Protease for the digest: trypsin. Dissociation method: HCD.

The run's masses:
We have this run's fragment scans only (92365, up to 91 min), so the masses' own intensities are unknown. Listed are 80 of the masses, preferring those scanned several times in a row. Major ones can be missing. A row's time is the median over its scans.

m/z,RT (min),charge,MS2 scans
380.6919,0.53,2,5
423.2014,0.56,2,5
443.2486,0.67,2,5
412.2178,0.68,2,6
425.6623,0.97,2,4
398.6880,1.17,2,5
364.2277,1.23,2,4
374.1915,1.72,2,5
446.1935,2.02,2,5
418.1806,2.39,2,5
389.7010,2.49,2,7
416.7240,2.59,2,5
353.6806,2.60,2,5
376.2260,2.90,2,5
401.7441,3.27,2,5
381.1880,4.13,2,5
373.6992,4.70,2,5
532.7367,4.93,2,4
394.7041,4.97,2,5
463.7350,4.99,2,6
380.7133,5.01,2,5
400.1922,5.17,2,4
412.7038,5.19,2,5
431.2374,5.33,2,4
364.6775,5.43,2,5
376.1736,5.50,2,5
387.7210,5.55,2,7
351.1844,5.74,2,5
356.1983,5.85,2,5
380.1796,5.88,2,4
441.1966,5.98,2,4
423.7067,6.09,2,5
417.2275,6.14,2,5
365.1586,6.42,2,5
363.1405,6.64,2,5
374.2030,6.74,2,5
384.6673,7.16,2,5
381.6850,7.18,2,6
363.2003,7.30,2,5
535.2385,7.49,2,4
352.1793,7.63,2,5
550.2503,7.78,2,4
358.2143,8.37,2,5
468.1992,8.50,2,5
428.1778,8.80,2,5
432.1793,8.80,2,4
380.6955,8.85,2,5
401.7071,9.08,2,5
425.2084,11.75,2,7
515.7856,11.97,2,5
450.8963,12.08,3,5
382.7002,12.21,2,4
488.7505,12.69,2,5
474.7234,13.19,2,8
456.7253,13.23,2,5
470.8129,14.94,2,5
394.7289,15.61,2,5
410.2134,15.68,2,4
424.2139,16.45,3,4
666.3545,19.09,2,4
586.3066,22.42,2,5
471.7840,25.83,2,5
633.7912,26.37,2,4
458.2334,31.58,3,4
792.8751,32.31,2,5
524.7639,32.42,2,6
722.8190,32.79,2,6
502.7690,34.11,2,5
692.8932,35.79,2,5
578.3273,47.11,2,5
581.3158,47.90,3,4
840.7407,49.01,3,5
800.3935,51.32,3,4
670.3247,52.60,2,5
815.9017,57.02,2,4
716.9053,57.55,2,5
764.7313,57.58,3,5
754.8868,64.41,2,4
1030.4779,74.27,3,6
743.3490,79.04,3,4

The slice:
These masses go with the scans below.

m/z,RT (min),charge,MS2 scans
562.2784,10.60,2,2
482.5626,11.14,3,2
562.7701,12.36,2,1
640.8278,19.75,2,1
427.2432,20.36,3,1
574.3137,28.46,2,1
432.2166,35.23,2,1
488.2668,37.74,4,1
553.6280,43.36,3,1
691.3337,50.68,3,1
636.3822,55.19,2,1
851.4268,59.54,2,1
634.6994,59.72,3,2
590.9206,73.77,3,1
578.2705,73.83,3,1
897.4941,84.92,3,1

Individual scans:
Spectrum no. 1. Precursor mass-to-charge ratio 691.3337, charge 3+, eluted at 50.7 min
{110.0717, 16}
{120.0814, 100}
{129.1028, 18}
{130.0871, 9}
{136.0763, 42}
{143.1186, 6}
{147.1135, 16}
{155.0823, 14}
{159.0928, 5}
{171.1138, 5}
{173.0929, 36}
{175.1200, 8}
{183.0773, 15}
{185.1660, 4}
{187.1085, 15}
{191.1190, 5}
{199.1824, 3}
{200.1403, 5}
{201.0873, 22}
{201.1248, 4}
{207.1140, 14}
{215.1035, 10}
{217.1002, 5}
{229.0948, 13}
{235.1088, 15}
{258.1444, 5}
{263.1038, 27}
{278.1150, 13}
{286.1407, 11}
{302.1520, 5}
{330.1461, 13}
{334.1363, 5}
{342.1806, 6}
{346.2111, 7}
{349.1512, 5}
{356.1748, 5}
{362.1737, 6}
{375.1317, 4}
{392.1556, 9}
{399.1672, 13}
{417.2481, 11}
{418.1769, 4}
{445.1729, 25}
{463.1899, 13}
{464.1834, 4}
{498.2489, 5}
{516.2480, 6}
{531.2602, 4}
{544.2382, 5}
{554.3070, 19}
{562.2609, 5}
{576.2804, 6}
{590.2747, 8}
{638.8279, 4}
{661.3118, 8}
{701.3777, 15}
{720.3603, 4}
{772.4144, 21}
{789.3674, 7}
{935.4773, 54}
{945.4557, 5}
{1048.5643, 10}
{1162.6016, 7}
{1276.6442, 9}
Assignment: EAFDVAYNNIYAFHAAQK - 0.99
Ion assignments:
{110.0717, 16} imm. H
{120.0814, 100} imm. F
{129.1028, 18} y1-H2O
{130.0871, 9} y1-NH3
{136.0763, 42} imm. Y
{143.1186, 6} int VA-CO
{147.1135, 16} y1
{155.0823, 14} ?
{159.0928, 5} ?
{171.1138, 5} int VA
{173.0929, 36} a2
{175.1200, 8} ?
{183.0773, 15} b2-H2O
{185.1660, 4} ?
{187.1085, 15} int DV-CO
{191.1190, 5} ?
{199.1824, 3} ?
{200.1403, 5} ?
{201.0873, 22} b2
{201.1248, 4} ?
{207.1140, 14} int AY-CO
{215.1035, 10} int DV
{217.1002, 5} ?
{229.0948, 13} int NN
{235.1088, 15} int AY
{258.1444, 5} y2-NH3
{263.1038, 27} int FD
{278.1150, 13} int YN
{286.1407, 11} int DVA
{302.1520, 5} ?
{330.1461, 13} b3-H2O
{334.1363, 5} ?
{342.1806, 6} int NNI
{346.2111, 7} y3
{349.1512, 5} int AYN
{356.1748, 5} int AFH
{362.1737, 6} int FDV
{375.1317, 4} ?
{392.1556, 9} int YNN
{399.1672, 13} ?
{417.2481, 11} y4
{418.1769, 4} ?
{445.1729, 25} b4-H2O
{463.1899, 13} b4
{464.1834, 4} ?
{498.2489, 5} ?
{516.2480, 6} ?
{531.2602, 4} ?
{544.2382, 5} b5-H2O
{554.3070, 19} y5
{562.2609, 5} ?
{576.2804, 6} ?
{590.2747, 8} ?
{638.8279, 4} y11^2+
{661.3118, 8} ?
{701.3777, 15} y6
{720.3603, 4} y12^2+
{772.4144, 21} y7
{789.3674, 7} ?
{935.4773, 54} y8
{945.4557, 5} ?
{1048.5643, 10} y9
{1162.6016, 7} y10
{1276.6442, 9} y11

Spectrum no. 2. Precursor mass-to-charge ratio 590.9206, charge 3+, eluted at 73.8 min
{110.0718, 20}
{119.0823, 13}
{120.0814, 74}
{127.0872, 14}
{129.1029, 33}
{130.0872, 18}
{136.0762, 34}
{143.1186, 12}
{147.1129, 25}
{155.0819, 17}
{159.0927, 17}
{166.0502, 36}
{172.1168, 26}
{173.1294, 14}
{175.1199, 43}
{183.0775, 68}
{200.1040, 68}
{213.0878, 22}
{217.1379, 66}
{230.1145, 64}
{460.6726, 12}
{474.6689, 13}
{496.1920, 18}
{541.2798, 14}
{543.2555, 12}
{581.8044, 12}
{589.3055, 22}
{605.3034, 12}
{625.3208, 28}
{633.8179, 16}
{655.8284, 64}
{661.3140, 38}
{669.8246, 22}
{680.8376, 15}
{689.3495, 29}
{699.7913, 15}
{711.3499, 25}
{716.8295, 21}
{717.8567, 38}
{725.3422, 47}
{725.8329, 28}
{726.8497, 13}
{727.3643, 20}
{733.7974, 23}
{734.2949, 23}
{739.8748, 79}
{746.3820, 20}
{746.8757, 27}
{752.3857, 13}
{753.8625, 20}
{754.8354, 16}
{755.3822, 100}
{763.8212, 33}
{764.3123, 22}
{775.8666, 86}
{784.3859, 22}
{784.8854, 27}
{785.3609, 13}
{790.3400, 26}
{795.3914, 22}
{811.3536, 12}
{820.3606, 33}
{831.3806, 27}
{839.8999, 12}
Assignment: MLQEMYNAWPFFR, carrying a calcium ion in place of two protons (+37.947 Da) at an undetermined site - 0.40
Ion assignments:
{110.0718, 20} ?
{119.0823, 13} ?
{120.0814, 74} imm. F
{127.0872, 14} ?
{129.1029, 33} ?
{130.0872, 18} ?
{136.0762, 34} imm. Y
{143.1186, 12} ?
{147.1129, 25} ?
{155.0819, 17} ?
{159.0927, 17} imm. W
{166.0502, 36} ?
{172.1168, 26} ?
{173.1294, 14} ?
{175.1199, 43} y1
{183.0775, 68} ?
{200.1040, 68} ?
{213.0878, 22} ?
{217.1379, 66} a2
{230.1145, 64} ?
{460.6726, 12} ?
{474.6689, 13} ?
{496.1920, 18} ?
{541.2798, 14} ?
{543.2555, 12} ?
{581.8044, 12} ?
{589.3055, 22} ?
{605.3034, 12} ?
{625.3208, 28} ?
{633.8179, 16} ?
{655.8284, 64} ?
{661.3140, 38} ?
{669.8246, 22} ?
{680.8376, 15} ?
{689.3495, 29} ?
{699.7913, 15} y10^2+
{711.3499, 25} ?
{716.8295, 21} ?
{717.8567, 38} ?
{725.3422, 47} ?
{725.8329, 28} ?
{726.8497, 13} ?
{727.3643, 20} ?
{733.7974, 23} ?
{734.2949, 23} ?
{739.8748, 79} ?
{746.3820, 20} ?
{746.8757, 27} ?
{752.3857, 13} y5
{753.8625, 20} ?
{754.8354, 16} ?
{755.3822, 100} ?
{763.8212, 33} y11^2+
{764.3123, 22} ?
{775.8666, 86} ?
{784.3859, 22} ?
{784.8854, 27} ?
{785.3609, 13} ?
{790.3400, 26} ?
{795.3914, 22} ?
{811.3536, 12} y12-H2O^2+
{820.3606, 33} y12^2+
{831.3806, 27} ?
{839.8999, 12} ?

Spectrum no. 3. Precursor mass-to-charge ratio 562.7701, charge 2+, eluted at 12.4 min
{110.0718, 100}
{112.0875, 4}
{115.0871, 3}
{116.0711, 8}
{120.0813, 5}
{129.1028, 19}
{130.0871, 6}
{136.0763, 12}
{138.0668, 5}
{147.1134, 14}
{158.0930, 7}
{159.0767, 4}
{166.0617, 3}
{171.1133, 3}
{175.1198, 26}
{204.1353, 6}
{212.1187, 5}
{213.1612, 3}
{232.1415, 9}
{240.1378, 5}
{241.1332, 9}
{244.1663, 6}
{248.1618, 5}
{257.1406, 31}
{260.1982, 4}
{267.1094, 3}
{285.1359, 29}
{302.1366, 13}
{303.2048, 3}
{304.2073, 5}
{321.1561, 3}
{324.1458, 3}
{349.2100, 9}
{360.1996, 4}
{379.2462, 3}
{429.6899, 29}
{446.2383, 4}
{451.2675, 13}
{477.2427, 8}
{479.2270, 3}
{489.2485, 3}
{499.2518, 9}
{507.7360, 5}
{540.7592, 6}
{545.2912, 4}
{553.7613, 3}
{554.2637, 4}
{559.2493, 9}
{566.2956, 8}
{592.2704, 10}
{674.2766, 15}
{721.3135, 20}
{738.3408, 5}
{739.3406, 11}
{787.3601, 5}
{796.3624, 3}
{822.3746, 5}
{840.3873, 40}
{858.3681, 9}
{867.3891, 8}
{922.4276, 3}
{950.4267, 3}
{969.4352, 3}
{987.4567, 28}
Assignment: TREGN[+0.9840]DLYR - 0.98
Ion assignments:
{110.0718, 100} ?
{112.0875, 4} imm. R-NH3
{115.0871, 3} ?
{116.0711, 8} ?
{120.0813, 5} ?
{129.1028, 19} ?
{130.0871, 6} ?
{136.0763, 12} imm. Y
{138.0668, 5} ?
{147.1134, 14} ?
{158.0930, 7} y1-NH3
{159.0767, 4} ?
{166.0617, 3} ?
{171.1133, 3} ?
{175.1198, 26} y1
{204.1353, 6} ?
{212.1187, 5} ?
{213.1612, 3} ?
{232.1415, 9} ?
{240.1378, 5} ?
{241.1332, 9} b2-NH3
{244.1663, 6} ?
{248.1618, 5} ?
{257.1406, 31} ?
{260.1982, 4} ?
{267.1094, 3} ?
{285.1359, 29} ?
{302.1366, 13} ?
{303.2048, 3} ?
{304.2073, 5} ?
{321.1561, 3} y2-NH3
{324.1458, 3} ?
{349.2100, 9} ?
{360.1996, 4} ?
{379.2462, 3} ?
{429.6899, 29} ?
{446.2383, 4} ?
{451.2675, 13} y3
{477.2427, 8} ?
{479.2270, 3} ?
{489.2485, 3} ?
{499.2518, 9} ?
{507.7360, 5} ?
{540.7592, 6} ?
{545.2912, 4} ?
{553.7613, 3} precursor-H2O^2+
{554.2637, 4} precursor-NH3^2+
{559.2493, 9} b5
{566.2956, 8} y4
{592.2704, 10} ?
{674.2766, 15} b6
{721.3135, 20} y6-NH3
{738.3408, 5} y6
{739.3406, 11} ?
{787.3601, 5} b7
{796.3624, 3} ?
{822.3746, 5} ?
{840.3873, 40} ?
{858.3681, 9} ?
{867.3891, 8} y7
{922.4276, 3} a8
{950.4267, 3} b8
{969.4352, 3} ?
{987.4567, 28} ?

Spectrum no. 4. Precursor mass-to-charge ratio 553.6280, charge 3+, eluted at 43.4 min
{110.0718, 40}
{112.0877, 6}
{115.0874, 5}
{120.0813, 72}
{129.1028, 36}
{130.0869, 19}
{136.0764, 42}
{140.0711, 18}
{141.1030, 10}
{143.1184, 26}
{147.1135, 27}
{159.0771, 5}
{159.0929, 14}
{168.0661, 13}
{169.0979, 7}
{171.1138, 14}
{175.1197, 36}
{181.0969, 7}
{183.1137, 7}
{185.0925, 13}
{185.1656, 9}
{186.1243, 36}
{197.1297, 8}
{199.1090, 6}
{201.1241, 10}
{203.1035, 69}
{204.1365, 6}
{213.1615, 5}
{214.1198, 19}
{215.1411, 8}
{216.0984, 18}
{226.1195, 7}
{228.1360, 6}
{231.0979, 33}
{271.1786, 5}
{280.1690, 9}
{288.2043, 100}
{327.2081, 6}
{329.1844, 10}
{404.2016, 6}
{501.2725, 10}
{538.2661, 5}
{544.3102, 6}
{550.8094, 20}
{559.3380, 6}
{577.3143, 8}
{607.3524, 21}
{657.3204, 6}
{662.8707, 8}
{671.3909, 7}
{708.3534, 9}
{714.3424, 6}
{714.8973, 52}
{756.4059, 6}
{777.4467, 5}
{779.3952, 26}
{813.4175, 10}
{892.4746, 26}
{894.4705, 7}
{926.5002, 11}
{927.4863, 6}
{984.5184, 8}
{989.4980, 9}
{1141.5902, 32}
Assignment: TESQLVEVVDRDLR - 0.99
Ion assignments:
{110.0718, 40} ?
{112.0877, 6} imm. R-NH3
{115.0874, 5} ?
{120.0813, 72} ?
{129.1028, 36} ?
{130.0869, 19} ?
{136.0764, 42} ?
{140.0711, 18} ?
{141.1030, 10} ?
{143.1184, 26} ?
{147.1135, 27} ?
{159.0771, 5} ?
{159.0929, 14} ?
{168.0661, 13} ?
{169.0979, 7} ?
{171.1138, 14} ?
{175.1197, 36} y1
{181.0969, 7} ?
{183.1137, 7} ?
{185.0925, 13} ?
{185.1656, 9} ?
{186.1243, 36} ?
{197.1297, 8} ?
{199.1090, 6} ?
{201.1241, 10} ?
{203.1035, 69} a2
{204.1365, 6} ?
{213.1615, 5} ?
{214.1198, 19} ?
{215.1411, 8} ?
{216.0984, 18} ?
{226.1195, 7} ?
{228.1360, 6} ?
{231.0979, 33} b2
{271.1786, 5} y2-NH3
{280.1690, 9} y4^2+
{288.2043, 100} y2
{327.2081, 6} ?
{329.1844, 10} int SQL
{404.2016, 6} ?
{501.2725, 10} y8^2+
{538.2661, 5} ?
{544.3102, 6} ?
{550.8094, 20} y9^2+
{559.3380, 6} y4
{577.3143, 8} ?
{607.3524, 21} y10^2+
{657.3204, 6} ?
{662.8707, 8} y11-NH3^2+
{671.3909, 7} y11^2+
{708.3534, 9} ?
{714.3424, 6} ?
{714.8973, 52} y12^2+
{756.4059, 6} y6-NH3
{777.4467, 5} ?
{779.3952, 26} ?
{813.4175, 10} ?
{892.4746, 26} ?
{894.4705, 7} ?
{926.5002, 11} ?
{927.4863, 6} ?
{984.5184, 8} y8-NH3
{989.4980, 9} ?
{1141.5902, 32} ?

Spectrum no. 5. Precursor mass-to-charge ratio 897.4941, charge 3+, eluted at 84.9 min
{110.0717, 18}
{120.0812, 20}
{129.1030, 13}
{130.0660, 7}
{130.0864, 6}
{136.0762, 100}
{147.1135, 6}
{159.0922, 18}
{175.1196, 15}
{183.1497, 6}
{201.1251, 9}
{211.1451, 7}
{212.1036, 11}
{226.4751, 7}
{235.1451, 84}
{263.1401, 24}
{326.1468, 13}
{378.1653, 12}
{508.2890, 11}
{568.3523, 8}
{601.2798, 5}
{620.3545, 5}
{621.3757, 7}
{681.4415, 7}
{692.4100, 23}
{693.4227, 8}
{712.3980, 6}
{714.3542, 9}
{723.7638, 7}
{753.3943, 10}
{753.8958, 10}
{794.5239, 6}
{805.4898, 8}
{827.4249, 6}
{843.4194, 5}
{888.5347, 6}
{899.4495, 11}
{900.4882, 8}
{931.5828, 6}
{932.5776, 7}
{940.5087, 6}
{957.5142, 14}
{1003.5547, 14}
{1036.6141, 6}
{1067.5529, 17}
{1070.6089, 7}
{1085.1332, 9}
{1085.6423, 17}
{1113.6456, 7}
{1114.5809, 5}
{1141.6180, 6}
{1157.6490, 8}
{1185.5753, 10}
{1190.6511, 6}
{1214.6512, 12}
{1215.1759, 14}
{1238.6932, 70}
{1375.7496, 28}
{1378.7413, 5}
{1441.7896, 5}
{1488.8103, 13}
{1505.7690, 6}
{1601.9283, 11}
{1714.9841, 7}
Assignment: YVDSGPPFLILLHPALGPLWEVTR - 0.99
Ion assignments:
{110.0717, 18} imm. H
{120.0812, 20} imm. F
{129.1030, 13} ?
{130.0660, 7} ?
{130.0864, 6} ?
{136.0762, 100} imm. Y
{147.1135, 6} ?
{159.0922, 18} imm. W
{175.1196, 15} y1
{183.1497, 6} int PL-CO
{201.1251, 9} int VT
{211.1451, 7} int PL
{212.1036, 11} ?
{226.4751, 7} ?
{235.1451, 84} a2
{263.1401, 24} b2
{326.1468, 13} ?
{378.1653, 12} b3
{508.2890, 11} ?
{568.3523, 8} int PPFLI
{601.2798, 5} ?
{620.3545, 5} ?
{621.3757, 7} ?
{681.4415, 7} ?
{692.4100, 23} ?
{693.4227, 8} ?
{712.3980, 6} ?
{714.3542, 9} ?
{723.7638, 7} ?
{753.3943, 10} ?
{753.8958, 10} ?
{794.5239, 6} ?
{805.4898, 8} ?
{827.4249, 6} ?
{843.4194, 5} ?
{888.5347, 6} ?
{899.4495, 11} ?
{900.4882, 8} y7
{931.5828, 6} ?
{932.5776, 7} ?
{940.5087, 6} ?
{957.5142, 14} y8
{1003.5547, 14} ?
{1036.6141, 6} y18^2+
{1067.5529, 17} ?
{1070.6089, 7} y9
{1085.1332, 9} y19^2+
{1085.6423, 17} y19^2+ isotope
{1113.6456, 7} y20^2+
{1114.5809, 5} ?
{1141.6180, 6} y10
{1157.6490, 8} ?
{1185.5753, 10} ?
{1190.6511, 6} ?
{1214.6512, 12} y22^2+
{1215.1759, 14} ?
{1238.6932, 70} y11
{1375.7496, 28} y12
{1378.7413, 5} ?
{1441.7896, 5} ?
{1488.8103, 13} y13
{1505.7690, 6} ?
{1601.9283, 11} y14
{1714.9841, 7} y15
Probably mixed in: DKEDILEWGVPNNIDM[+15.9949]IALSFVR, charge 3, m/z 897.45; its peaks: 508.2890 = y4 | 601.2798 = b5 | 621.3757 = y5 | 692.4100 = y6 | 805.4898 = y7 | 1067.5529 = y9 | 1185.5753 = b10

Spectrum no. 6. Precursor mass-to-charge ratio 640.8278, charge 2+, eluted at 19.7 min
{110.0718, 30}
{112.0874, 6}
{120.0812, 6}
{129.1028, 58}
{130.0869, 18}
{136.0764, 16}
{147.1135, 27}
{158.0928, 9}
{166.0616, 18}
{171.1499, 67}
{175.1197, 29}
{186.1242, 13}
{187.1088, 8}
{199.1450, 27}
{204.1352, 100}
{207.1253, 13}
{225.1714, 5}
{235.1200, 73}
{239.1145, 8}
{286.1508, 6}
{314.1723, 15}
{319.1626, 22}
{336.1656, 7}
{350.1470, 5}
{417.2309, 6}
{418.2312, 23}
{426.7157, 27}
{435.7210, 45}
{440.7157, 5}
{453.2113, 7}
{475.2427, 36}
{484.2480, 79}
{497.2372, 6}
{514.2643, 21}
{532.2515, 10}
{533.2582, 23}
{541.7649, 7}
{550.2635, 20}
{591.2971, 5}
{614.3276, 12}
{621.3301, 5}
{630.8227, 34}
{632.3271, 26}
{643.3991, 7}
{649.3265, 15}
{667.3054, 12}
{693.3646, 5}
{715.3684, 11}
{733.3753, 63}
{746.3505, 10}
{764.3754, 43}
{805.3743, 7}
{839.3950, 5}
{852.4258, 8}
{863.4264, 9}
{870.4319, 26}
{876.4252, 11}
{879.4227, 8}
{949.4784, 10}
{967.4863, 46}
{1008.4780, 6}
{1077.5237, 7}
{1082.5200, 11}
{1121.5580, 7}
Assignment: VVDPHTVDVDGK - 0.99
Ion assignments:
{110.0718, 30} imm. H
{112.0874, 6} ?
{120.0812, 6} ?
{129.1028, 58} y1-H2O
{130.0869, 18} y1-NH3
{136.0764, 16} ?
{147.1135, 27} y1
{158.0928, 9} ?
{166.0616, 18} ?
{171.1499, 67} a2
{175.1197, 29} ?
{186.1242, 13} y2-H2O
{187.1088, 8} y2-NH3
{199.1450, 27} b2
{204.1352, 100} y2
{207.1253, 13} int PH-CO
{225.1714, 5} ?
{235.1200, 73} int PH
{239.1145, 8} int HT
{286.1508, 6} ?
{314.1723, 15} b3
{319.1626, 22} y3
{336.1656, 7} int PHT
{350.1470, 5} int DPH
{417.2309, 6} ?
{418.2312, 23} y4
{426.7157, 27} y8-H2O^2+
{435.7210, 45} y8^2+
{440.7157, 5} ?
{453.2113, 7} int HTVD
{475.2427, 36} y9-H2O^2+
{484.2480, 79} y9^2+
{497.2372, 6} ?
{514.2643, 21} ?
{532.2515, 10} ?
{533.2582, 23} y5
{541.7649, 7} y10^2+
{550.2635, 20} int PHTVD
{591.2971, 5} y11^2+
{614.3276, 12} ?
{621.3301, 5} ?
{630.8227, 34} ?
{632.3271, 26} y6
{643.3991, 7} ?
{649.3265, 15} b6
{667.3054, 12} ?
{693.3646, 5} ?
{715.3684, 11} y7-H2O
{733.3753, 63} y7
{746.3505, 10} ?
{764.3754, 43} ?
{805.3743, 7} ?
{839.3950, 5} ?
{852.4258, 8} y8-H2O
{863.4264, 9} b8
{870.4319, 26} y8
{876.4252, 11} ?
{879.4227, 8} ?
{949.4784, 10} y9-H2O
{967.4863, 46} y9
{1008.4780, 6} ?
{1077.5237, 7} b10
{1082.5200, 11} y10
{1121.5580, 7} ?
Probably mixed in: RLEDAGYAVGAR, charge 2, m/z 639.33; its peaks: 175.1197 = y1 | 514.2643 = b4 | 876.4252 = b8 | 1008.4780 = y10 | 1121.5580 = y11

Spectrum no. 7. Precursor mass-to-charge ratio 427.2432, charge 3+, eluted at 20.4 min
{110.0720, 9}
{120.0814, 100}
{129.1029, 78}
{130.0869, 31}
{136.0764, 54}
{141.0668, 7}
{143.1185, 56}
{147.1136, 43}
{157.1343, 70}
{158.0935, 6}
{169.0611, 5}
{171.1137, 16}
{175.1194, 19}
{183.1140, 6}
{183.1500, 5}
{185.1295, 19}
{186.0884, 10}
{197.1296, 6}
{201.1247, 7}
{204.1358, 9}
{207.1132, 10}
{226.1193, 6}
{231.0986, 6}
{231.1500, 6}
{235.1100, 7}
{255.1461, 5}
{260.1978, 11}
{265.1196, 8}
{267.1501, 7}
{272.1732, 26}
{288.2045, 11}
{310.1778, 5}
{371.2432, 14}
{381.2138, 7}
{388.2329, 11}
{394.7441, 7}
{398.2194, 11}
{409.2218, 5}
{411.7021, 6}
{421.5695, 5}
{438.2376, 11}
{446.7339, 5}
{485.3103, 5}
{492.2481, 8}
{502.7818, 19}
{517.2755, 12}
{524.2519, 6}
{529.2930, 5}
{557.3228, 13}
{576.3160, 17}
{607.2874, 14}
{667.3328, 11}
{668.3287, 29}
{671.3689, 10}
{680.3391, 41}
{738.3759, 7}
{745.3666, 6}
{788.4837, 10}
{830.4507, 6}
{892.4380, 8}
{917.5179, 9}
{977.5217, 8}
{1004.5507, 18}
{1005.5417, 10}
Assignment: KFSEFRPQLK - 0.99
Ion assignments:
{110.0720, 9} ?
{120.0814, 100} imm. F
{129.1029, 78} y1-H2O
{130.0869, 31} y1-NH3
{136.0764, 54} ?
{141.0668, 7} ?
{143.1185, 56} ?
{147.1136, 43} y1
{157.1343, 70} ?
{158.0935, 6} ?
{169.0611, 5} ?
{171.1137, 16} ?
{175.1194, 19} ?
{183.1140, 6} ?
{183.1500, 5} ?
{185.1295, 19} ?
{186.0884, 10} ?
{197.1296, 6} ?
{201.1247, 7} ?
{204.1358, 9} ?
{207.1132, 10} ?
{226.1193, 6} ?
{231.0986, 6} ?
{231.1500, 6} ?
{235.1100, 7} ?
{255.1461, 5} ?
{260.1978, 11} y2
{265.1196, 8} ?
{267.1501, 7} ?
{272.1732, 26} ?
{288.2045, 11} ?
{310.1778, 5} ?
{371.2432, 14} ?
{381.2138, 7} ?
{388.2329, 11} ?
{394.7441, 7} y6^2+
{398.2194, 11} ?
{409.2218, 5} ?
{411.7021, 6} ?
{421.5695, 5} precursor-NH3^3+
{438.2376, 11} ?
{446.7339, 5} ?
{485.3103, 5} y4
{492.2481, 8} b4
{502.7818, 19} y8^2+
{517.2755, 12} ?
{524.2519, 6} ?
{529.2930, 5} int FRPQ
{557.3228, 13} ?
{576.3160, 17} y9^2+
{607.2874, 14} ?
{667.3328, 11} ?
{668.3287, 29} ?
{671.3689, 10} ?
{680.3391, 41} ?
{738.3759, 7} ?
{745.3666, 6} ?
{788.4837, 10} y6
{830.4507, 6} ?
{892.4380, 8} ?
{917.5179, 9} y7
{977.5217, 8} ?
{1004.5507, 18} y8
{1005.5417, 10} ?

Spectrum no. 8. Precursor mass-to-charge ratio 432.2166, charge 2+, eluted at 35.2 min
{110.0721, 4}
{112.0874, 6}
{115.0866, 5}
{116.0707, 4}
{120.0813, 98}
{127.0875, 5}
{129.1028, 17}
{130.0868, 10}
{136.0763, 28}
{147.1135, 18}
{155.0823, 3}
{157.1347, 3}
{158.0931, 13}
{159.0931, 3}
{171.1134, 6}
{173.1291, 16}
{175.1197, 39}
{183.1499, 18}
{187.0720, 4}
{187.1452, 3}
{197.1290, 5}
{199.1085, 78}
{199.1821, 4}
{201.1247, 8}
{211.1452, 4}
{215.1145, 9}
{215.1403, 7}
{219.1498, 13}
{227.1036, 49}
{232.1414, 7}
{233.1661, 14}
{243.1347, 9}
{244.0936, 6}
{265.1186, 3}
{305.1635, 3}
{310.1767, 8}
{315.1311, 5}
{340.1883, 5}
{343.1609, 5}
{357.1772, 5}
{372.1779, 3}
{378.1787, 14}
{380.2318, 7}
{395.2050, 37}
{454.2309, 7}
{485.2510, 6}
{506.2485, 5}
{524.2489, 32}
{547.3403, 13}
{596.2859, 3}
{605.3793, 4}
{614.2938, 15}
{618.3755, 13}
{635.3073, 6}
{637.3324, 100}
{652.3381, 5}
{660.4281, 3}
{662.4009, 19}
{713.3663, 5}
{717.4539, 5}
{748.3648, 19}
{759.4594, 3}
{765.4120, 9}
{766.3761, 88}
Assignment: PELEYGR - 0.99
Ion assignments:
{110.0721, 4} ?
{112.0874, 6} imm. R-NH3
{115.0866, 5} ?
{116.0707, 4} ?
{120.0813, 98} ?
{127.0875, 5} ?
{129.1028, 17} ?
{130.0868, 10} ?
{136.0763, 28} imm. Y
{147.1135, 18} ?
{155.0823, 3} ?
{157.1347, 3} ?
{158.0931, 13} y1-NH3
{159.0931, 3} ?
{171.1134, 6} ?
{173.1291, 16} ?
{175.1197, 39} y1
{183.1499, 18} ?
{187.0720, 4} ?
{187.1452, 3} ?
{197.1290, 5} ?
{199.1085, 78} a2
{199.1821, 4} ?
{201.1247, 8} ?
{211.1452, 4} ?
{215.1145, 9} y2-NH3
{215.1403, 7} int EL-CO
{219.1498, 13} ?
{227.1036, 49} b2
{232.1414, 7} y2
{233.1661, 14} ?
{243.1347, 9} int EL
{244.0936, 6} ?
{265.1186, 3} ?
{305.1635, 3} ?
{310.1767, 8} ?
{315.1311, 5} ?
{340.1883, 5} b3
{343.1609, 5} ?
{357.1772, 5} ?
{372.1779, 3} int ELE
{378.1787, 14} y3-NH3
{380.2318, 7} ?
{395.2050, 37} y3
{454.2309, 7} ?
{485.2510, 6} ?
{506.2485, 5} ?
{524.2489, 32} y4
{547.3403, 13} ?
{596.2859, 3} ?
{605.3793, 4} ?
{614.2938, 15} ?
{618.3755, 13} ?
{635.3073, 6} ?
{637.3324, 100} y5
{652.3381, 5} ?
{660.4281, 3} ?
{662.4009, 19} ?
{713.3663, 5} ?
{717.4539, 5} ?
{748.3648, 19} y6-H2O
{759.4594, 3} ?
{765.4120, 9} ?
{766.3761, 88} y6

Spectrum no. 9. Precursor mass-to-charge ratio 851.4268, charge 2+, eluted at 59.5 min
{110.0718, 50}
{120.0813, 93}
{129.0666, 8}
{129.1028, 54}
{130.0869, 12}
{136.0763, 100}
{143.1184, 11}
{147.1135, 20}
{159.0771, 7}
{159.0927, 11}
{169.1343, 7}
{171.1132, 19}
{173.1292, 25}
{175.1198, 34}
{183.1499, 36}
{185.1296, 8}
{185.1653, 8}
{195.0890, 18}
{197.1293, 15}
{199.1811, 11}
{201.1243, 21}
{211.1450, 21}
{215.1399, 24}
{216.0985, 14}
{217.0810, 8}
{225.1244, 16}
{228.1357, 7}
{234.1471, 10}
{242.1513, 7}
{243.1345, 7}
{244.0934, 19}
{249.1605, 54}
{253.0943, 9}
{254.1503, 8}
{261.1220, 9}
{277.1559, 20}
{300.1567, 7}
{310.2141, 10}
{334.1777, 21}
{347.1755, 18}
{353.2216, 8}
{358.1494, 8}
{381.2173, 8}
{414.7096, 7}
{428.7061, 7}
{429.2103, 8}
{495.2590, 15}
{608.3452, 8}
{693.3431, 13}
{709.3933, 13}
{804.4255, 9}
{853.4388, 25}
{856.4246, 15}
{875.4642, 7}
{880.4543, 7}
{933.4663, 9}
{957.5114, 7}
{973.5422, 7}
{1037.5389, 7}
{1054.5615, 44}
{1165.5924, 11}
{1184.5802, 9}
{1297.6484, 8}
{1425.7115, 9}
Assignment: YLGADQPTFTLNFSK - 0.99
Ion assignments:
{110.0718, 50} ?
{120.0813, 93} imm. F
{129.0666, 8} int GA
{129.1028, 54} y1-H2O
{130.0869, 12} y1-NH3
{136.0763, 100} imm. Y
{143.1184, 11} int LG-CO
{147.1135, 20} y1
{159.0771, 7} ?
{159.0927, 11} ?
{169.1343, 7} ?
{171.1132, 19} int LG
{173.1292, 25} ?
{175.1198, 34} ?
{183.1499, 36} ?
{185.1296, 8} ?
{185.1653, 8} ?
{195.0890, 18} ?
{197.1293, 15} int TL-H2O
{199.1811, 11} ?
{201.1243, 21} ?
{211.1450, 21} ?
{215.1399, 24} int TL
{216.0985, 14} int DQ-CO
{217.0810, 8} ?
{225.1244, 16} ?
{228.1357, 7} int LN
{234.1471, 10} y2
{242.1513, 7} int LGA
{243.1345, 7} ?
{244.0934, 19} int DQ
{249.1605, 54} a2
{253.0943, 9} ?
{254.1503, 8} ?
{261.1220, 9} ?
{277.1559, 20} b2
{300.1567, 7} ?
{310.2141, 10} ?
{334.1777, 21} b3
{347.1755, 18} ?
{353.2216, 8} ?
{358.1494, 8} ?
{381.2173, 8} y3
{414.7096, 7} ?
{428.7061, 7} ?
{429.2103, 8} ?
{495.2590, 15} y4
{608.3452, 8} y5
{693.3431, 13} ?
{709.3933, 13} y6
{804.4255, 9} ?
{853.4388, 25} ?
{856.4246, 15} ?
{875.4642, 7} ?
{880.4543, 7} ?
{933.4663, 9} ?
{957.5114, 7} y8
{973.5422, 7} ?
{1037.5389, 7} y9-NH3
{1054.5615, 44} y9
{1165.5924, 11} y10-NH3
{1184.5802, 9} ?
{1297.6484, 8} y11
{1425.7115, 9} y13

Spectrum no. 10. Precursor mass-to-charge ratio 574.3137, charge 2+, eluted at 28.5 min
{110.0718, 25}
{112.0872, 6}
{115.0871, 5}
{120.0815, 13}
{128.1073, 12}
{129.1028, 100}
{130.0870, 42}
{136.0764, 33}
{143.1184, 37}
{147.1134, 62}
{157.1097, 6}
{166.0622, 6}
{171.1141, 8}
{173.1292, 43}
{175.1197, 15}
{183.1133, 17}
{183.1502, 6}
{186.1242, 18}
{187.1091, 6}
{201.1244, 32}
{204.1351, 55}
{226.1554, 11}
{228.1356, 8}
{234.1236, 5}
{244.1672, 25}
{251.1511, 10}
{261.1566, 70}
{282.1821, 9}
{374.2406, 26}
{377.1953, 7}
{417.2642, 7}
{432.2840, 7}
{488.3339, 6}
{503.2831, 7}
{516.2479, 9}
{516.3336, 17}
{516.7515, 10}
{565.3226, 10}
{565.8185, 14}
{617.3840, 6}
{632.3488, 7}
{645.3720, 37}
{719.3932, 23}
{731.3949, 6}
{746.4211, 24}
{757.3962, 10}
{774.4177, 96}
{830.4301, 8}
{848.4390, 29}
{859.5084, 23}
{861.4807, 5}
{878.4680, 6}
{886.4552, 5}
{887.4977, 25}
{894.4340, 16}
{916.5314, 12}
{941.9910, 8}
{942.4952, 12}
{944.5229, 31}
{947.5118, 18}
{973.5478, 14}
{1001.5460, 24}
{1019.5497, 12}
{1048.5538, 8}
Assignment: VTVESAEATLK - 0.99
Ion assignments:
{110.0718, 25} ?
{112.0872, 6} ?
{115.0871, 5} ?
{120.0815, 13} ?
{128.1073, 12} ?
{129.1028, 100} y1-H2O
{130.0870, 42} y1-NH3
{136.0764, 33} ?
{143.1184, 37} ?
{147.1134, 62} y1
{157.1097, 6} ?
{166.0622, 6} ?
{171.1141, 8} ?
{173.1292, 43} a2
{175.1197, 15} ?
{183.1133, 17} b2-H2O
{183.1502, 6} ?
{186.1242, 18} ?
{187.1091, 6} ?
{201.1244, 32} b2
{204.1351, 55} ?
{226.1554, 11} ?
{228.1356, 8} ?
{234.1236, 5} ?
{244.1672, 25} ?
{251.1511, 10} ?
{261.1566, 70} ?
{282.1821, 9} b3-H2O
{374.2406, 26} ?
{377.1953, 7} ?
{417.2642, 7} ?
{432.2840, 7} y4
{488.3339, 6} ?
{503.2831, 7} ?
{516.2479, 9} ?
{516.3336, 17} ?
{516.7515, 10} ?
{565.3226, 10} ?
{565.8185, 14} ?
{617.3840, 6} ?
{632.3488, 7} ?
{645.3720, 37} ?
{719.3932, 23} y7
{731.3949, 6} ?
{746.4211, 24} ?
{757.3962, 10} ?
{774.4177, 96} ?
{830.4301, 8} y8-H2O
{848.4390, 29} y8
{859.5084, 23} ?
{861.4807, 5} ?
{878.4680, 6} ?
{886.4552, 5} ?
{887.4977, 25} ?
{894.4340, 16} ?
{916.5314, 12} ?
{941.9910, 8} ?
{942.4952, 12} ?
{944.5229, 31} ?
{947.5118, 18} y9
{973.5478, 14} ?
{1001.5460, 24} ?
{1019.5497, 12} ?
{1048.5538, 8} y10
Probably mixed in: RIFVEELGGK, charge 2, m/z 574.33; its peaks: 204.1351 = y2 | 261.1566 = y3 | 374.2406 = y4 | 417.2642 = b3 | 503.2831 = y5 | 516.3336 = b4 | 645.3720 = b5 | 731.3949 = y7 | 774.4177 = b6 | 878.4680 = y8 | 887.4977 = b7 | 944.5229 = b8 | 1001.5460 = b9

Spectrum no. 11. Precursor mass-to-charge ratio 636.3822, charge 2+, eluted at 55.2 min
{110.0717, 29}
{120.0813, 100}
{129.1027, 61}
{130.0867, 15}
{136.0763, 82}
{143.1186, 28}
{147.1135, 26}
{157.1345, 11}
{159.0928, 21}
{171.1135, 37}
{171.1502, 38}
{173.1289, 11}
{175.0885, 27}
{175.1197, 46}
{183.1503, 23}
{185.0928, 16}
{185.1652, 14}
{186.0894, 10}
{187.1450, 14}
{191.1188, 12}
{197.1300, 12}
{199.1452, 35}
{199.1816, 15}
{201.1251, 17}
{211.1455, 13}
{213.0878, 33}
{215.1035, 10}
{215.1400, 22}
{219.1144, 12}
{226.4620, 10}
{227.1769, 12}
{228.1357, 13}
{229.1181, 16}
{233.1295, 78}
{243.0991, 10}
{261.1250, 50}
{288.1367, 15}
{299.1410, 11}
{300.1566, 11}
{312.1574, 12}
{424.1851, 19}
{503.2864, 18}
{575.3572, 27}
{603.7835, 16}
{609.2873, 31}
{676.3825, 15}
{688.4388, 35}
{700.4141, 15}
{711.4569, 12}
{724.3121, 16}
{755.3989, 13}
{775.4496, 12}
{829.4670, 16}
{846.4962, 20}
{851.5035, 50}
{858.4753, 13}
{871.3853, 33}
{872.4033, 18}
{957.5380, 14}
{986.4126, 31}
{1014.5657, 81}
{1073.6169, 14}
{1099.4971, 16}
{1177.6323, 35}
Assignment: VVVQTLLDIGSK - 0.90
Ion assignments:
{110.0717, 29} ?
{120.0813, 100} ?
{129.1027, 61} y1-H2O
{130.0867, 15} y1-NH3
{136.0763, 82} ?
{143.1186, 28} ?
{147.1135, 26} y1
{157.1345, 11} ?
{159.0928, 21} ?
{171.1135, 37} ?
{171.1502, 38} a2
{173.1289, 11} ?
{175.0885, 27} ?
{175.1197, 46} ?
{183.1503, 23} ?
{185.0928, 16} ?
{185.1652, 14} ?
{186.0894, 10} ?
{187.1450, 14} ?
{191.1188, 12} ?
{197.1300, 12} ?
{199.1452, 35} b2
{199.1816, 15} ?
{201.1251, 17} ?
{211.1455, 13} ?
{213.0878, 33} ?
{215.1035, 10} ?
{215.1400, 22} ?
{219.1144, 12} ?
{226.4620, 10} ?
{227.1769, 12} ?
{228.1357, 13} ?
{229.1181, 16} ?
{233.1295, 78} ?
{243.0991, 10} ?
{261.1250, 50} ?
{288.1367, 15} ?
{299.1410, 11} ?
{300.1566, 11} ?
{312.1574, 12} ?
{424.1851, 19} ?
{503.2864, 18} ?
{575.3572, 27} ?
{603.7835, 16} ?
{609.2873, 31} ?
{676.3825, 15} ?
{688.4388, 35} ?
{700.4141, 15} ?
{711.4569, 12} ?
{724.3121, 16} ?
{755.3989, 13} ?
{775.4496, 12} ?
{829.4670, 16} y8-NH3
{846.4962, 20} y8
{851.5035, 50} b8-NH3
{858.4753, 13} ?
{871.3853, 33} ?
{872.4033, 18} ?
{957.5380, 14} y9-NH3
{986.4126, 31} ?
{1014.5657, 81} ?
{1073.6169, 14} y10
{1099.4971, 16} ?
{1177.6323, 35} ?

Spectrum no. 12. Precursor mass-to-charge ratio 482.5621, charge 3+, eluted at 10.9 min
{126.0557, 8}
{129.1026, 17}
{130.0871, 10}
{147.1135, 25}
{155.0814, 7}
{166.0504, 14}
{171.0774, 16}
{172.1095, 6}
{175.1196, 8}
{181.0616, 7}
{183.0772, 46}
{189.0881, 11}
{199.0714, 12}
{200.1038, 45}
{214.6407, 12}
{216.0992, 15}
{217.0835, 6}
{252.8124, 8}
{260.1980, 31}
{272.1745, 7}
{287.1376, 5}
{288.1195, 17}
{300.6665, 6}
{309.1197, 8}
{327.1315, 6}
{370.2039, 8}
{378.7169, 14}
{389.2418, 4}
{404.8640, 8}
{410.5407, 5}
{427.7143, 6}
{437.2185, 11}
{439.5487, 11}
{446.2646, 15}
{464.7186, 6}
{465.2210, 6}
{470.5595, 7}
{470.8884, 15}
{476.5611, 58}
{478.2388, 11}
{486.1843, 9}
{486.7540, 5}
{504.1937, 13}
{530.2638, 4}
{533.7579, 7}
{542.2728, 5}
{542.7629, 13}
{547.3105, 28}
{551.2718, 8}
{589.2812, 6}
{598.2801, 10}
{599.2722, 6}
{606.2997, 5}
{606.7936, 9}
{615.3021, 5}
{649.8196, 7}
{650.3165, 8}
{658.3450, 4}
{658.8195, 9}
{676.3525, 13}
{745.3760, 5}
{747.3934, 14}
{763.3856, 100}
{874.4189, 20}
Assignment: ESQETDRGDRPR - 0.99
Ion assignments:
{126.0557, 8} ?
{129.1026, 17} ?
{130.0871, 10} ?
{147.1135, 25} ?
{155.0814, 7} ?
{166.0504, 14} ?
{171.0774, 16} ?
{172.1095, 6} ?
{175.1196, 8} y1
{181.0616, 7} ?
{183.0772, 46} ?
{189.0881, 11} a2
{199.0714, 12} b2-H2O
{200.1038, 45} ?
{214.6407, 12} y3^2+
{216.0992, 15} ?
{217.0835, 6} b2
{252.8124, 8} ?
{260.1980, 31} ?
{272.1745, 7} y2
{287.1376, 5} ?
{288.1195, 17} ?
{300.6665, 6} y5^2+
{309.1197, 8} ?
{327.1315, 6} b3-H2O
{370.2039, 8} y6-NH3^2+
{378.7169, 14} y6^2+
{389.2418, 4} ?
{404.8640, 8} ?
{410.5407, 5} y10^3+
{427.7143, 6} y7-NH3^2+
{437.2185, 11} ?
{439.5487, 11} y11^3+
{446.2646, 15} ?
{464.7186, 6} ?
{465.2210, 6} ?
{470.5595, 7} ?
{470.8884, 15} ?
{476.5611, 58} precursor-H2O^3+
{478.2388, 11} y8-NH3^2+
{486.1843, 9} ?
{486.7540, 5} y8^2+
{504.1937, 13} ?
{530.2638, 4} ?
{533.7579, 7} ?
{542.2728, 5} y9-H2O^2+
{542.7629, 13} y9-NH3^2+
{547.3105, 28} ?
{551.2718, 8} y9^2+
{589.2812, 6} ?
{598.2801, 10} ?
{599.2722, 6} ?
{606.2997, 5} y10-H2O^2+
{606.7936, 9} y10-NH3^2+
{615.3021, 5} y10^2+
{649.8196, 7} y11-H2O^2+
{650.3165, 8} y11-NH3^2+
{658.3450, 4} ?
{658.8195, 9} y11^2+
{676.3525, 13} ?
{745.3760, 5} ?
{747.3934, 14} ?
{763.3856, 100} ?
{874.4189, 20} ?

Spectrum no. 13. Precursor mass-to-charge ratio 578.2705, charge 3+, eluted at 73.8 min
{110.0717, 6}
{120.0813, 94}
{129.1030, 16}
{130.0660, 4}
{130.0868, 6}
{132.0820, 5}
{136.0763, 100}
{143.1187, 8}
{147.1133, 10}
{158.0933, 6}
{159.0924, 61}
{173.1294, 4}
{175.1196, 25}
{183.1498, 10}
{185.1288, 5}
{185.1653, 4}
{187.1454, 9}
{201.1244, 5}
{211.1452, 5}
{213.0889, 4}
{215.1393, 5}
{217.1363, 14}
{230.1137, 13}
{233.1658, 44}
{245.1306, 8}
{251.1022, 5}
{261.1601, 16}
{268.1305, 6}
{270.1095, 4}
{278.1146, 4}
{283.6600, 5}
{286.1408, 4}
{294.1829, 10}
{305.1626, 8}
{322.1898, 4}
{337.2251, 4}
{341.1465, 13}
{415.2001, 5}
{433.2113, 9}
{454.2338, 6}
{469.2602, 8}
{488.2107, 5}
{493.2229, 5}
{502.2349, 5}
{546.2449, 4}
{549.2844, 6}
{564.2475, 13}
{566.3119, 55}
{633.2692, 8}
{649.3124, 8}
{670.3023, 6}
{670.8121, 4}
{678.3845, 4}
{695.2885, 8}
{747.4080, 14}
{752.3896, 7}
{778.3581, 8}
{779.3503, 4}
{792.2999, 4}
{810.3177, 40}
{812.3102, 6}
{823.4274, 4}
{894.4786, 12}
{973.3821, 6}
Assignment: MLQEMYNAWPFFR - 0.99
Ion assignments:
{110.0717, 6} ?
{120.0813, 94} imm. F
{129.1030, 16} ?
{130.0660, 4} ?
{130.0868, 6} ?
{132.0820, 5} ?
{136.0763, 100} imm. Y
{143.1187, 8} ?
{147.1133, 10} ?
{158.0933, 6} y1-NH3
{159.0924, 61} imm. W
{173.1294, 4} ?
{175.1196, 25} y1
{183.1498, 10} ?
{185.1288, 5} ?
{185.1653, 4} ?
{187.1454, 9} ?
{201.1244, 5} ?
{211.1452, 5} ?
{213.0889, 4} ?
{215.1393, 5} ?
{217.1363, 14} a2
{230.1137, 13} ?
{233.1658, 44} ?
{245.1306, 8} b2
{251.1022, 5} ?
{261.1601, 16} ?
{268.1305, 6} ?
{270.1095, 4} ?
{278.1146, 4} int YN
{283.6600, 5} y4^2+
{286.1408, 4} ?
{294.1829, 10} ?
{305.1626, 8} y2-NH3
{322.1898, 4} y2
{337.2251, 4} ?
{341.1465, 13} ?
{415.2001, 5} ?
{433.2113, 9} ?
{454.2338, 6} ?
{469.2602, 8} y3
{488.2107, 5} ?
{493.2229, 5} ?
{502.2349, 5} b4
{546.2449, 4} ?
{549.2844, 6} y4-NH3
{564.2475, 13} ?
{566.3119, 55} y4
{633.2692, 8} b5
{649.3124, 8} ?
{670.3023, 6} ?
{670.8121, 4} ?
{678.3845, 4} ?
{695.2885, 8} ?
{747.4080, 14} ?
{752.3896, 7} y5
{778.3581, 8} ?
{779.3503, 4} ?
{792.2999, 4} ?
{810.3177, 40} ?
{812.3102, 6} ?
{823.4274, 4} y6
{894.4786, 12} ?
{973.3821, 6} ?

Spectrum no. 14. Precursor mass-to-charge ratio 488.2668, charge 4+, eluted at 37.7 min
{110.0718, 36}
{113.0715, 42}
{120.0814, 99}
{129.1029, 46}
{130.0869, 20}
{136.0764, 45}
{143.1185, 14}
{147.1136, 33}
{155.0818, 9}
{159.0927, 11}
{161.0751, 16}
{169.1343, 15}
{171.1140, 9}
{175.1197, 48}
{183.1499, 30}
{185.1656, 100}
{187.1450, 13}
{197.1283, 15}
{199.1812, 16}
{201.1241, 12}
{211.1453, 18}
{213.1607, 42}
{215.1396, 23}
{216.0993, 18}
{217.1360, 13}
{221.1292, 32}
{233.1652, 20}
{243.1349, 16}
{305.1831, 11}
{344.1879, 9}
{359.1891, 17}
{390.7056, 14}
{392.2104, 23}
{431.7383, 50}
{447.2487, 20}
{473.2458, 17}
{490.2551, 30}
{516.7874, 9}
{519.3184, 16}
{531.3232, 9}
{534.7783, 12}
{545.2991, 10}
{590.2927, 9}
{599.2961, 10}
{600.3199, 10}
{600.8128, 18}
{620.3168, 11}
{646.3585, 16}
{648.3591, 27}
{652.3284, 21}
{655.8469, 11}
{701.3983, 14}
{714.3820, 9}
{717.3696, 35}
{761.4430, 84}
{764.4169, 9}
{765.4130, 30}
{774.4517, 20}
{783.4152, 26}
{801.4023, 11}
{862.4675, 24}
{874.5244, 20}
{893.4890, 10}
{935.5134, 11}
Assignment: KGGTEHLGLPVFNT[-18.0106]VAEAK - 0.25 / KGGTEHLGLPVFNTVAE[-18.0106]AK - 0.10
Ion assignments (top candidate):
{110.0718, 36} imm. H
{113.0715, 42} b3-H2O^2+
{120.0814, 99} imm. F
{129.1029, 46} y1-H2O
{130.0869, 20} y1-NH3
{136.0764, 45} ?
{143.1185, 14} ?
{147.1136, 33} y1
{155.0818, 9} ?
{159.0927, 11} ?
{161.0751, 16} ?
{169.1343, 15} ?
{171.1140, 9} ?
{175.1197, 48} ?
{183.1499, 30} ?
{185.1656, 100} ?
{187.1450, 13} ?
{197.1283, 15} ?
{199.1812, 16} ?
{201.1241, 12} y2-NH3
{211.1453, 18} ?
{213.1607, 42} ?
{215.1396, 23} ?
{216.0993, 18} int GGT
{217.1360, 13} ?
{221.1292, 32} ?
{233.1652, 20} ?
{243.1349, 16} ?
{305.1831, 11} ?
{344.1879, 9} ?
{359.1891, 17} ?
{390.7056, 14} b8^2+
{392.2104, 23} ?
{431.7383, 50} ?
{447.2487, 20} b9^2+
{473.2458, 17} ?
{490.2551, 30} ?
{516.7874, 9} ?
{519.3184, 16} ?
{531.3232, 9} ?
{534.7783, 12} ?
{545.2991, 10} ?
{590.2927, 9} ?
{599.2961, 10} ?
{600.3199, 10} ?
{600.8128, 18} ?
{620.3168, 11} ?
{646.3585, 16} ?
{648.3591, 27} ?
{652.3284, 21} ?
{655.8469, 11} ?
{701.3983, 14} ?
{714.3820, 9} y7
{717.3696, 35} ?
{761.4430, 84} ?
{764.4169, 9} ?
{765.4130, 30} ?
{774.4517, 20} ?
{783.4152, 26} ?
{801.4023, 11} ?
{862.4675, 24} ?
{874.5244, 20} ?
{893.4890, 10} b9
{935.5134, 11} ?

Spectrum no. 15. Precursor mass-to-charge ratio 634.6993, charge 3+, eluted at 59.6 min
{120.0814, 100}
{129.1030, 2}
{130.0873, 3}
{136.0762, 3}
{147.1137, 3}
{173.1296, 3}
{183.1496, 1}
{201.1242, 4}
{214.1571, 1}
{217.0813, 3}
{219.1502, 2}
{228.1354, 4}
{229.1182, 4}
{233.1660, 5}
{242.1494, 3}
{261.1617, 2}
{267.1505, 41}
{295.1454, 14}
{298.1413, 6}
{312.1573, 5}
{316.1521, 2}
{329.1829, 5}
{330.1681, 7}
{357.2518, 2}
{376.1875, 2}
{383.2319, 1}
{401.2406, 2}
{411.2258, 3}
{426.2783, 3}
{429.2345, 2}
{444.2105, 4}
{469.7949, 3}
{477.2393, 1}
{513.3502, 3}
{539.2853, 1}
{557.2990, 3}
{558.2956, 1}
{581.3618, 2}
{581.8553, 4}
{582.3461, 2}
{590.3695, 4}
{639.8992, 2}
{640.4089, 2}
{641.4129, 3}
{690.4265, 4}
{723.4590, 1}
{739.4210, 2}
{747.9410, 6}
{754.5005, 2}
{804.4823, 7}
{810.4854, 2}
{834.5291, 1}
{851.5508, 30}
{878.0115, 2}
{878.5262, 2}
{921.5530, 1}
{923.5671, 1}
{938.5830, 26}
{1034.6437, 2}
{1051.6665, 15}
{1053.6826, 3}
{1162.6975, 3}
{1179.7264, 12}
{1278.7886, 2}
Assignment: FFIDTVQLSPLQRPIK - 0.99
Ion assignments:
{120.0814, 100} imm. F
{129.1030, 2} y1-H2O
{130.0873, 3} y1-NH3
{136.0762, 3} ?
{147.1137, 3} y1
{173.1296, 3} int TV-CO
{183.1496, 1} ?
{201.1242, 4} int TV
{214.1571, 1} int QL-CO
{217.0813, 3} int DT
{219.1502, 2} ?
{228.1354, 4} int VQ
{229.1182, 4} int ID
{233.1660, 5} int FI-CO
{242.1494, 3} int QL
{261.1617, 2} int FI
{267.1505, 41} a2
{295.1454, 14} b2
{298.1413, 6} int DTV-H2O
{312.1573, 5} int IDT-H2O
{316.1521, 2} int DTV
{329.1829, 5} int TVQ
{330.1681, 7} int IDT
{357.2518, 2} y3
{376.1875, 2} int FID
{383.2319, 1} ?
{401.2406, 2} ?
{411.2258, 3} ?
{426.2783, 3} y7^2+
{429.2345, 2} int IDTV
{444.2105, 4} int DTVQ
{469.7949, 3} y8^2+
{477.2393, 1} int FIDT
{513.3502, 3} y4
{539.2853, 1} ?
{557.2990, 3} ?
{558.2956, 1} ?
{581.3618, 2} y10-H2O^2+
{581.8553, 4} y10-NH3^2+
{582.3461, 2} ?
{590.3695, 4} y10^2+
{639.8992, 2} y11^2+
{640.4089, 2} ?
{641.4129, 3} y5
{690.4265, 4} y12^2+
{723.4590, 1} ?
{739.4210, 2} y13-NH3^2+
{747.9410, 6} y13^2+
{754.5005, 2} y6
{804.4823, 7} y14^2+
{810.4854, 2} ?
{834.5291, 1} y7-NH3
{851.5508, 30} y7
{878.0115, 2} y15^2+
{878.5262, 2} ?
{921.5530, 1} y8-NH3
{923.5671, 1} ?
{938.5830, 26} y8
{1034.6437, 2} y9-NH3
{1051.6665, 15} y9
{1053.6826, 3} ?
{1162.6975, 3} y10-NH3
{1179.7264, 12} y10
{1278.7886, 2} y11

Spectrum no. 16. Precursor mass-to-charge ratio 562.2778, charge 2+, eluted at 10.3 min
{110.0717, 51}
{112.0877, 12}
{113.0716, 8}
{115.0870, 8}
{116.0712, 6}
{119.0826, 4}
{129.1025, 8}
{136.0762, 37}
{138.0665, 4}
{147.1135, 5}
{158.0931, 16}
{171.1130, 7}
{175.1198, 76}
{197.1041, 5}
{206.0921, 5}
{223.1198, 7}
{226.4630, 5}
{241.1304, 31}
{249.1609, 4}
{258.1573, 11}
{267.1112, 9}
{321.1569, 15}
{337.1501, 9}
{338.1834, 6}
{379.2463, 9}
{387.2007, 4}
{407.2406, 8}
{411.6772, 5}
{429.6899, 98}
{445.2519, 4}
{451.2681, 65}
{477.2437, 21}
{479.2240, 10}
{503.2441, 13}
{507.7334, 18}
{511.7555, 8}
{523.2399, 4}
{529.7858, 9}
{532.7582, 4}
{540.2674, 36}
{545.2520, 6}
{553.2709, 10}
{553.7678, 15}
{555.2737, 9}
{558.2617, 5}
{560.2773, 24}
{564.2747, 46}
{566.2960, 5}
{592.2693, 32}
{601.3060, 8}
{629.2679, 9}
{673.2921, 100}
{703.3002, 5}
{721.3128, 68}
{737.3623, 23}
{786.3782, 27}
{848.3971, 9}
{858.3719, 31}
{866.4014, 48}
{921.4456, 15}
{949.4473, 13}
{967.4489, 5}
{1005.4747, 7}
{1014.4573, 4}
Compared with scan 3, this peptide measures about 0.98 Da lighter. The peaks in common include that scan's y1, y3 and y4. Moved by the same mass: that scan's b5 to 558.2617, b6 to 673.2921, b7 to 786.3782, b8 to 949.4473, y6 to 737.3623.
Assignment: TREGNDLYR - 0.99
Ion assignments:
{110.0717, 51} ?
{112.0877, 12} imm. R-NH3
{113.0716, 8} ?
{115.0870, 8} ?
{116.0712, 6} ?
{119.0826, 4} ?
{129.1025, 8} ?
{136.0762, 37} imm. Y
{138.0665, 4} ?
{147.1135, 5} ?
{158.0931, 16} y1-NH3
{171.1130, 7} ?
{175.1198, 76} y1
{197.1041, 5} ?
{206.0921, 5} ?
{223.1198, 7} ?
{226.4630, 5} ?
{241.1304, 31} b2-NH3
{249.1609, 4} ?
{258.1573, 11} b2
{267.1112, 9} ?
{321.1569, 15} y2-NH3
{337.1501, 9} b6^2+
{338.1834, 6} y2
{379.2463, 9} ?
{387.2007, 4} b3
{407.2406, 8} ?
{411.6772, 5} ?
{429.6899, 98} ?
{445.2519, 4} ?
{451.2681, 65} y3
{477.2437, 21} ?
{479.2240, 10} ?
{503.2441, 13} y8-NH3^2+
{507.7334, 18} ?
{511.7555, 8} y8^2+
{523.2399, 4} ?
{529.7858, 9} ?
{532.7582, 4} ?
{540.2674, 36} ?
{545.2520, 6} ?
{553.2709, 10} precursor-H2O^2+
{553.7678, 15} precursor-NH3^2+
{555.2737, 9} ?
{558.2617, 5} b5
{560.2773, 24} ?
{564.2747, 46} ?
{566.2960, 5} y4
{592.2693, 32} ?
{601.3060, 8} ?
{629.2679, 9} ?
{673.2921, 100} b6
{703.3002, 5} ?
{721.3128, 68} ?
{737.3623, 23} y6
{786.3782, 27} b7
{848.3971, 9} y7-H2O
{858.3719, 31} ?
{866.4014, 48} y7
{921.4456, 15} a8
{949.4473, 13} b8
{967.4489, 5} ?
{1005.4747, 7} y8-NH3
{1014.4573, 4} ?

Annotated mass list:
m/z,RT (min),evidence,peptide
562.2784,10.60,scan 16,TREGNDLYR
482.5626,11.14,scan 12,ESQETDRGDRPR
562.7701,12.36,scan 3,TREGN[+0.9840]DLYR
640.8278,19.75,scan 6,VVDPHTVDVDGK
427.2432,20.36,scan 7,KFSEFRPQLK
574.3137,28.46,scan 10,VTVESAEATLK
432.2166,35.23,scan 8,PELEYGR
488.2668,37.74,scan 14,KGGTEHLGLPVFNT[-18.0106]VAEAK (only a guess)
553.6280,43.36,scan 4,TESQLVEVVDRDLR
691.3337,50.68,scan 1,EAFDVAYNNIYAFHAAQK
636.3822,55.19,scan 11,VVVQTLLDIGSK
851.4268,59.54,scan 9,YLGADQPTFTLNFSK
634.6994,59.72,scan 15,FFIDTVQLSPLQRPIK
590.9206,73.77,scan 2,MLQEMYNAWPFFR + a calcium ion in place of two protons (+37.947 Da) (site open) (only a guess)
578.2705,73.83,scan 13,MLQEMYNAWPFFR
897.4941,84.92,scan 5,YVDSGPPFLILLHPALGPLWEVTR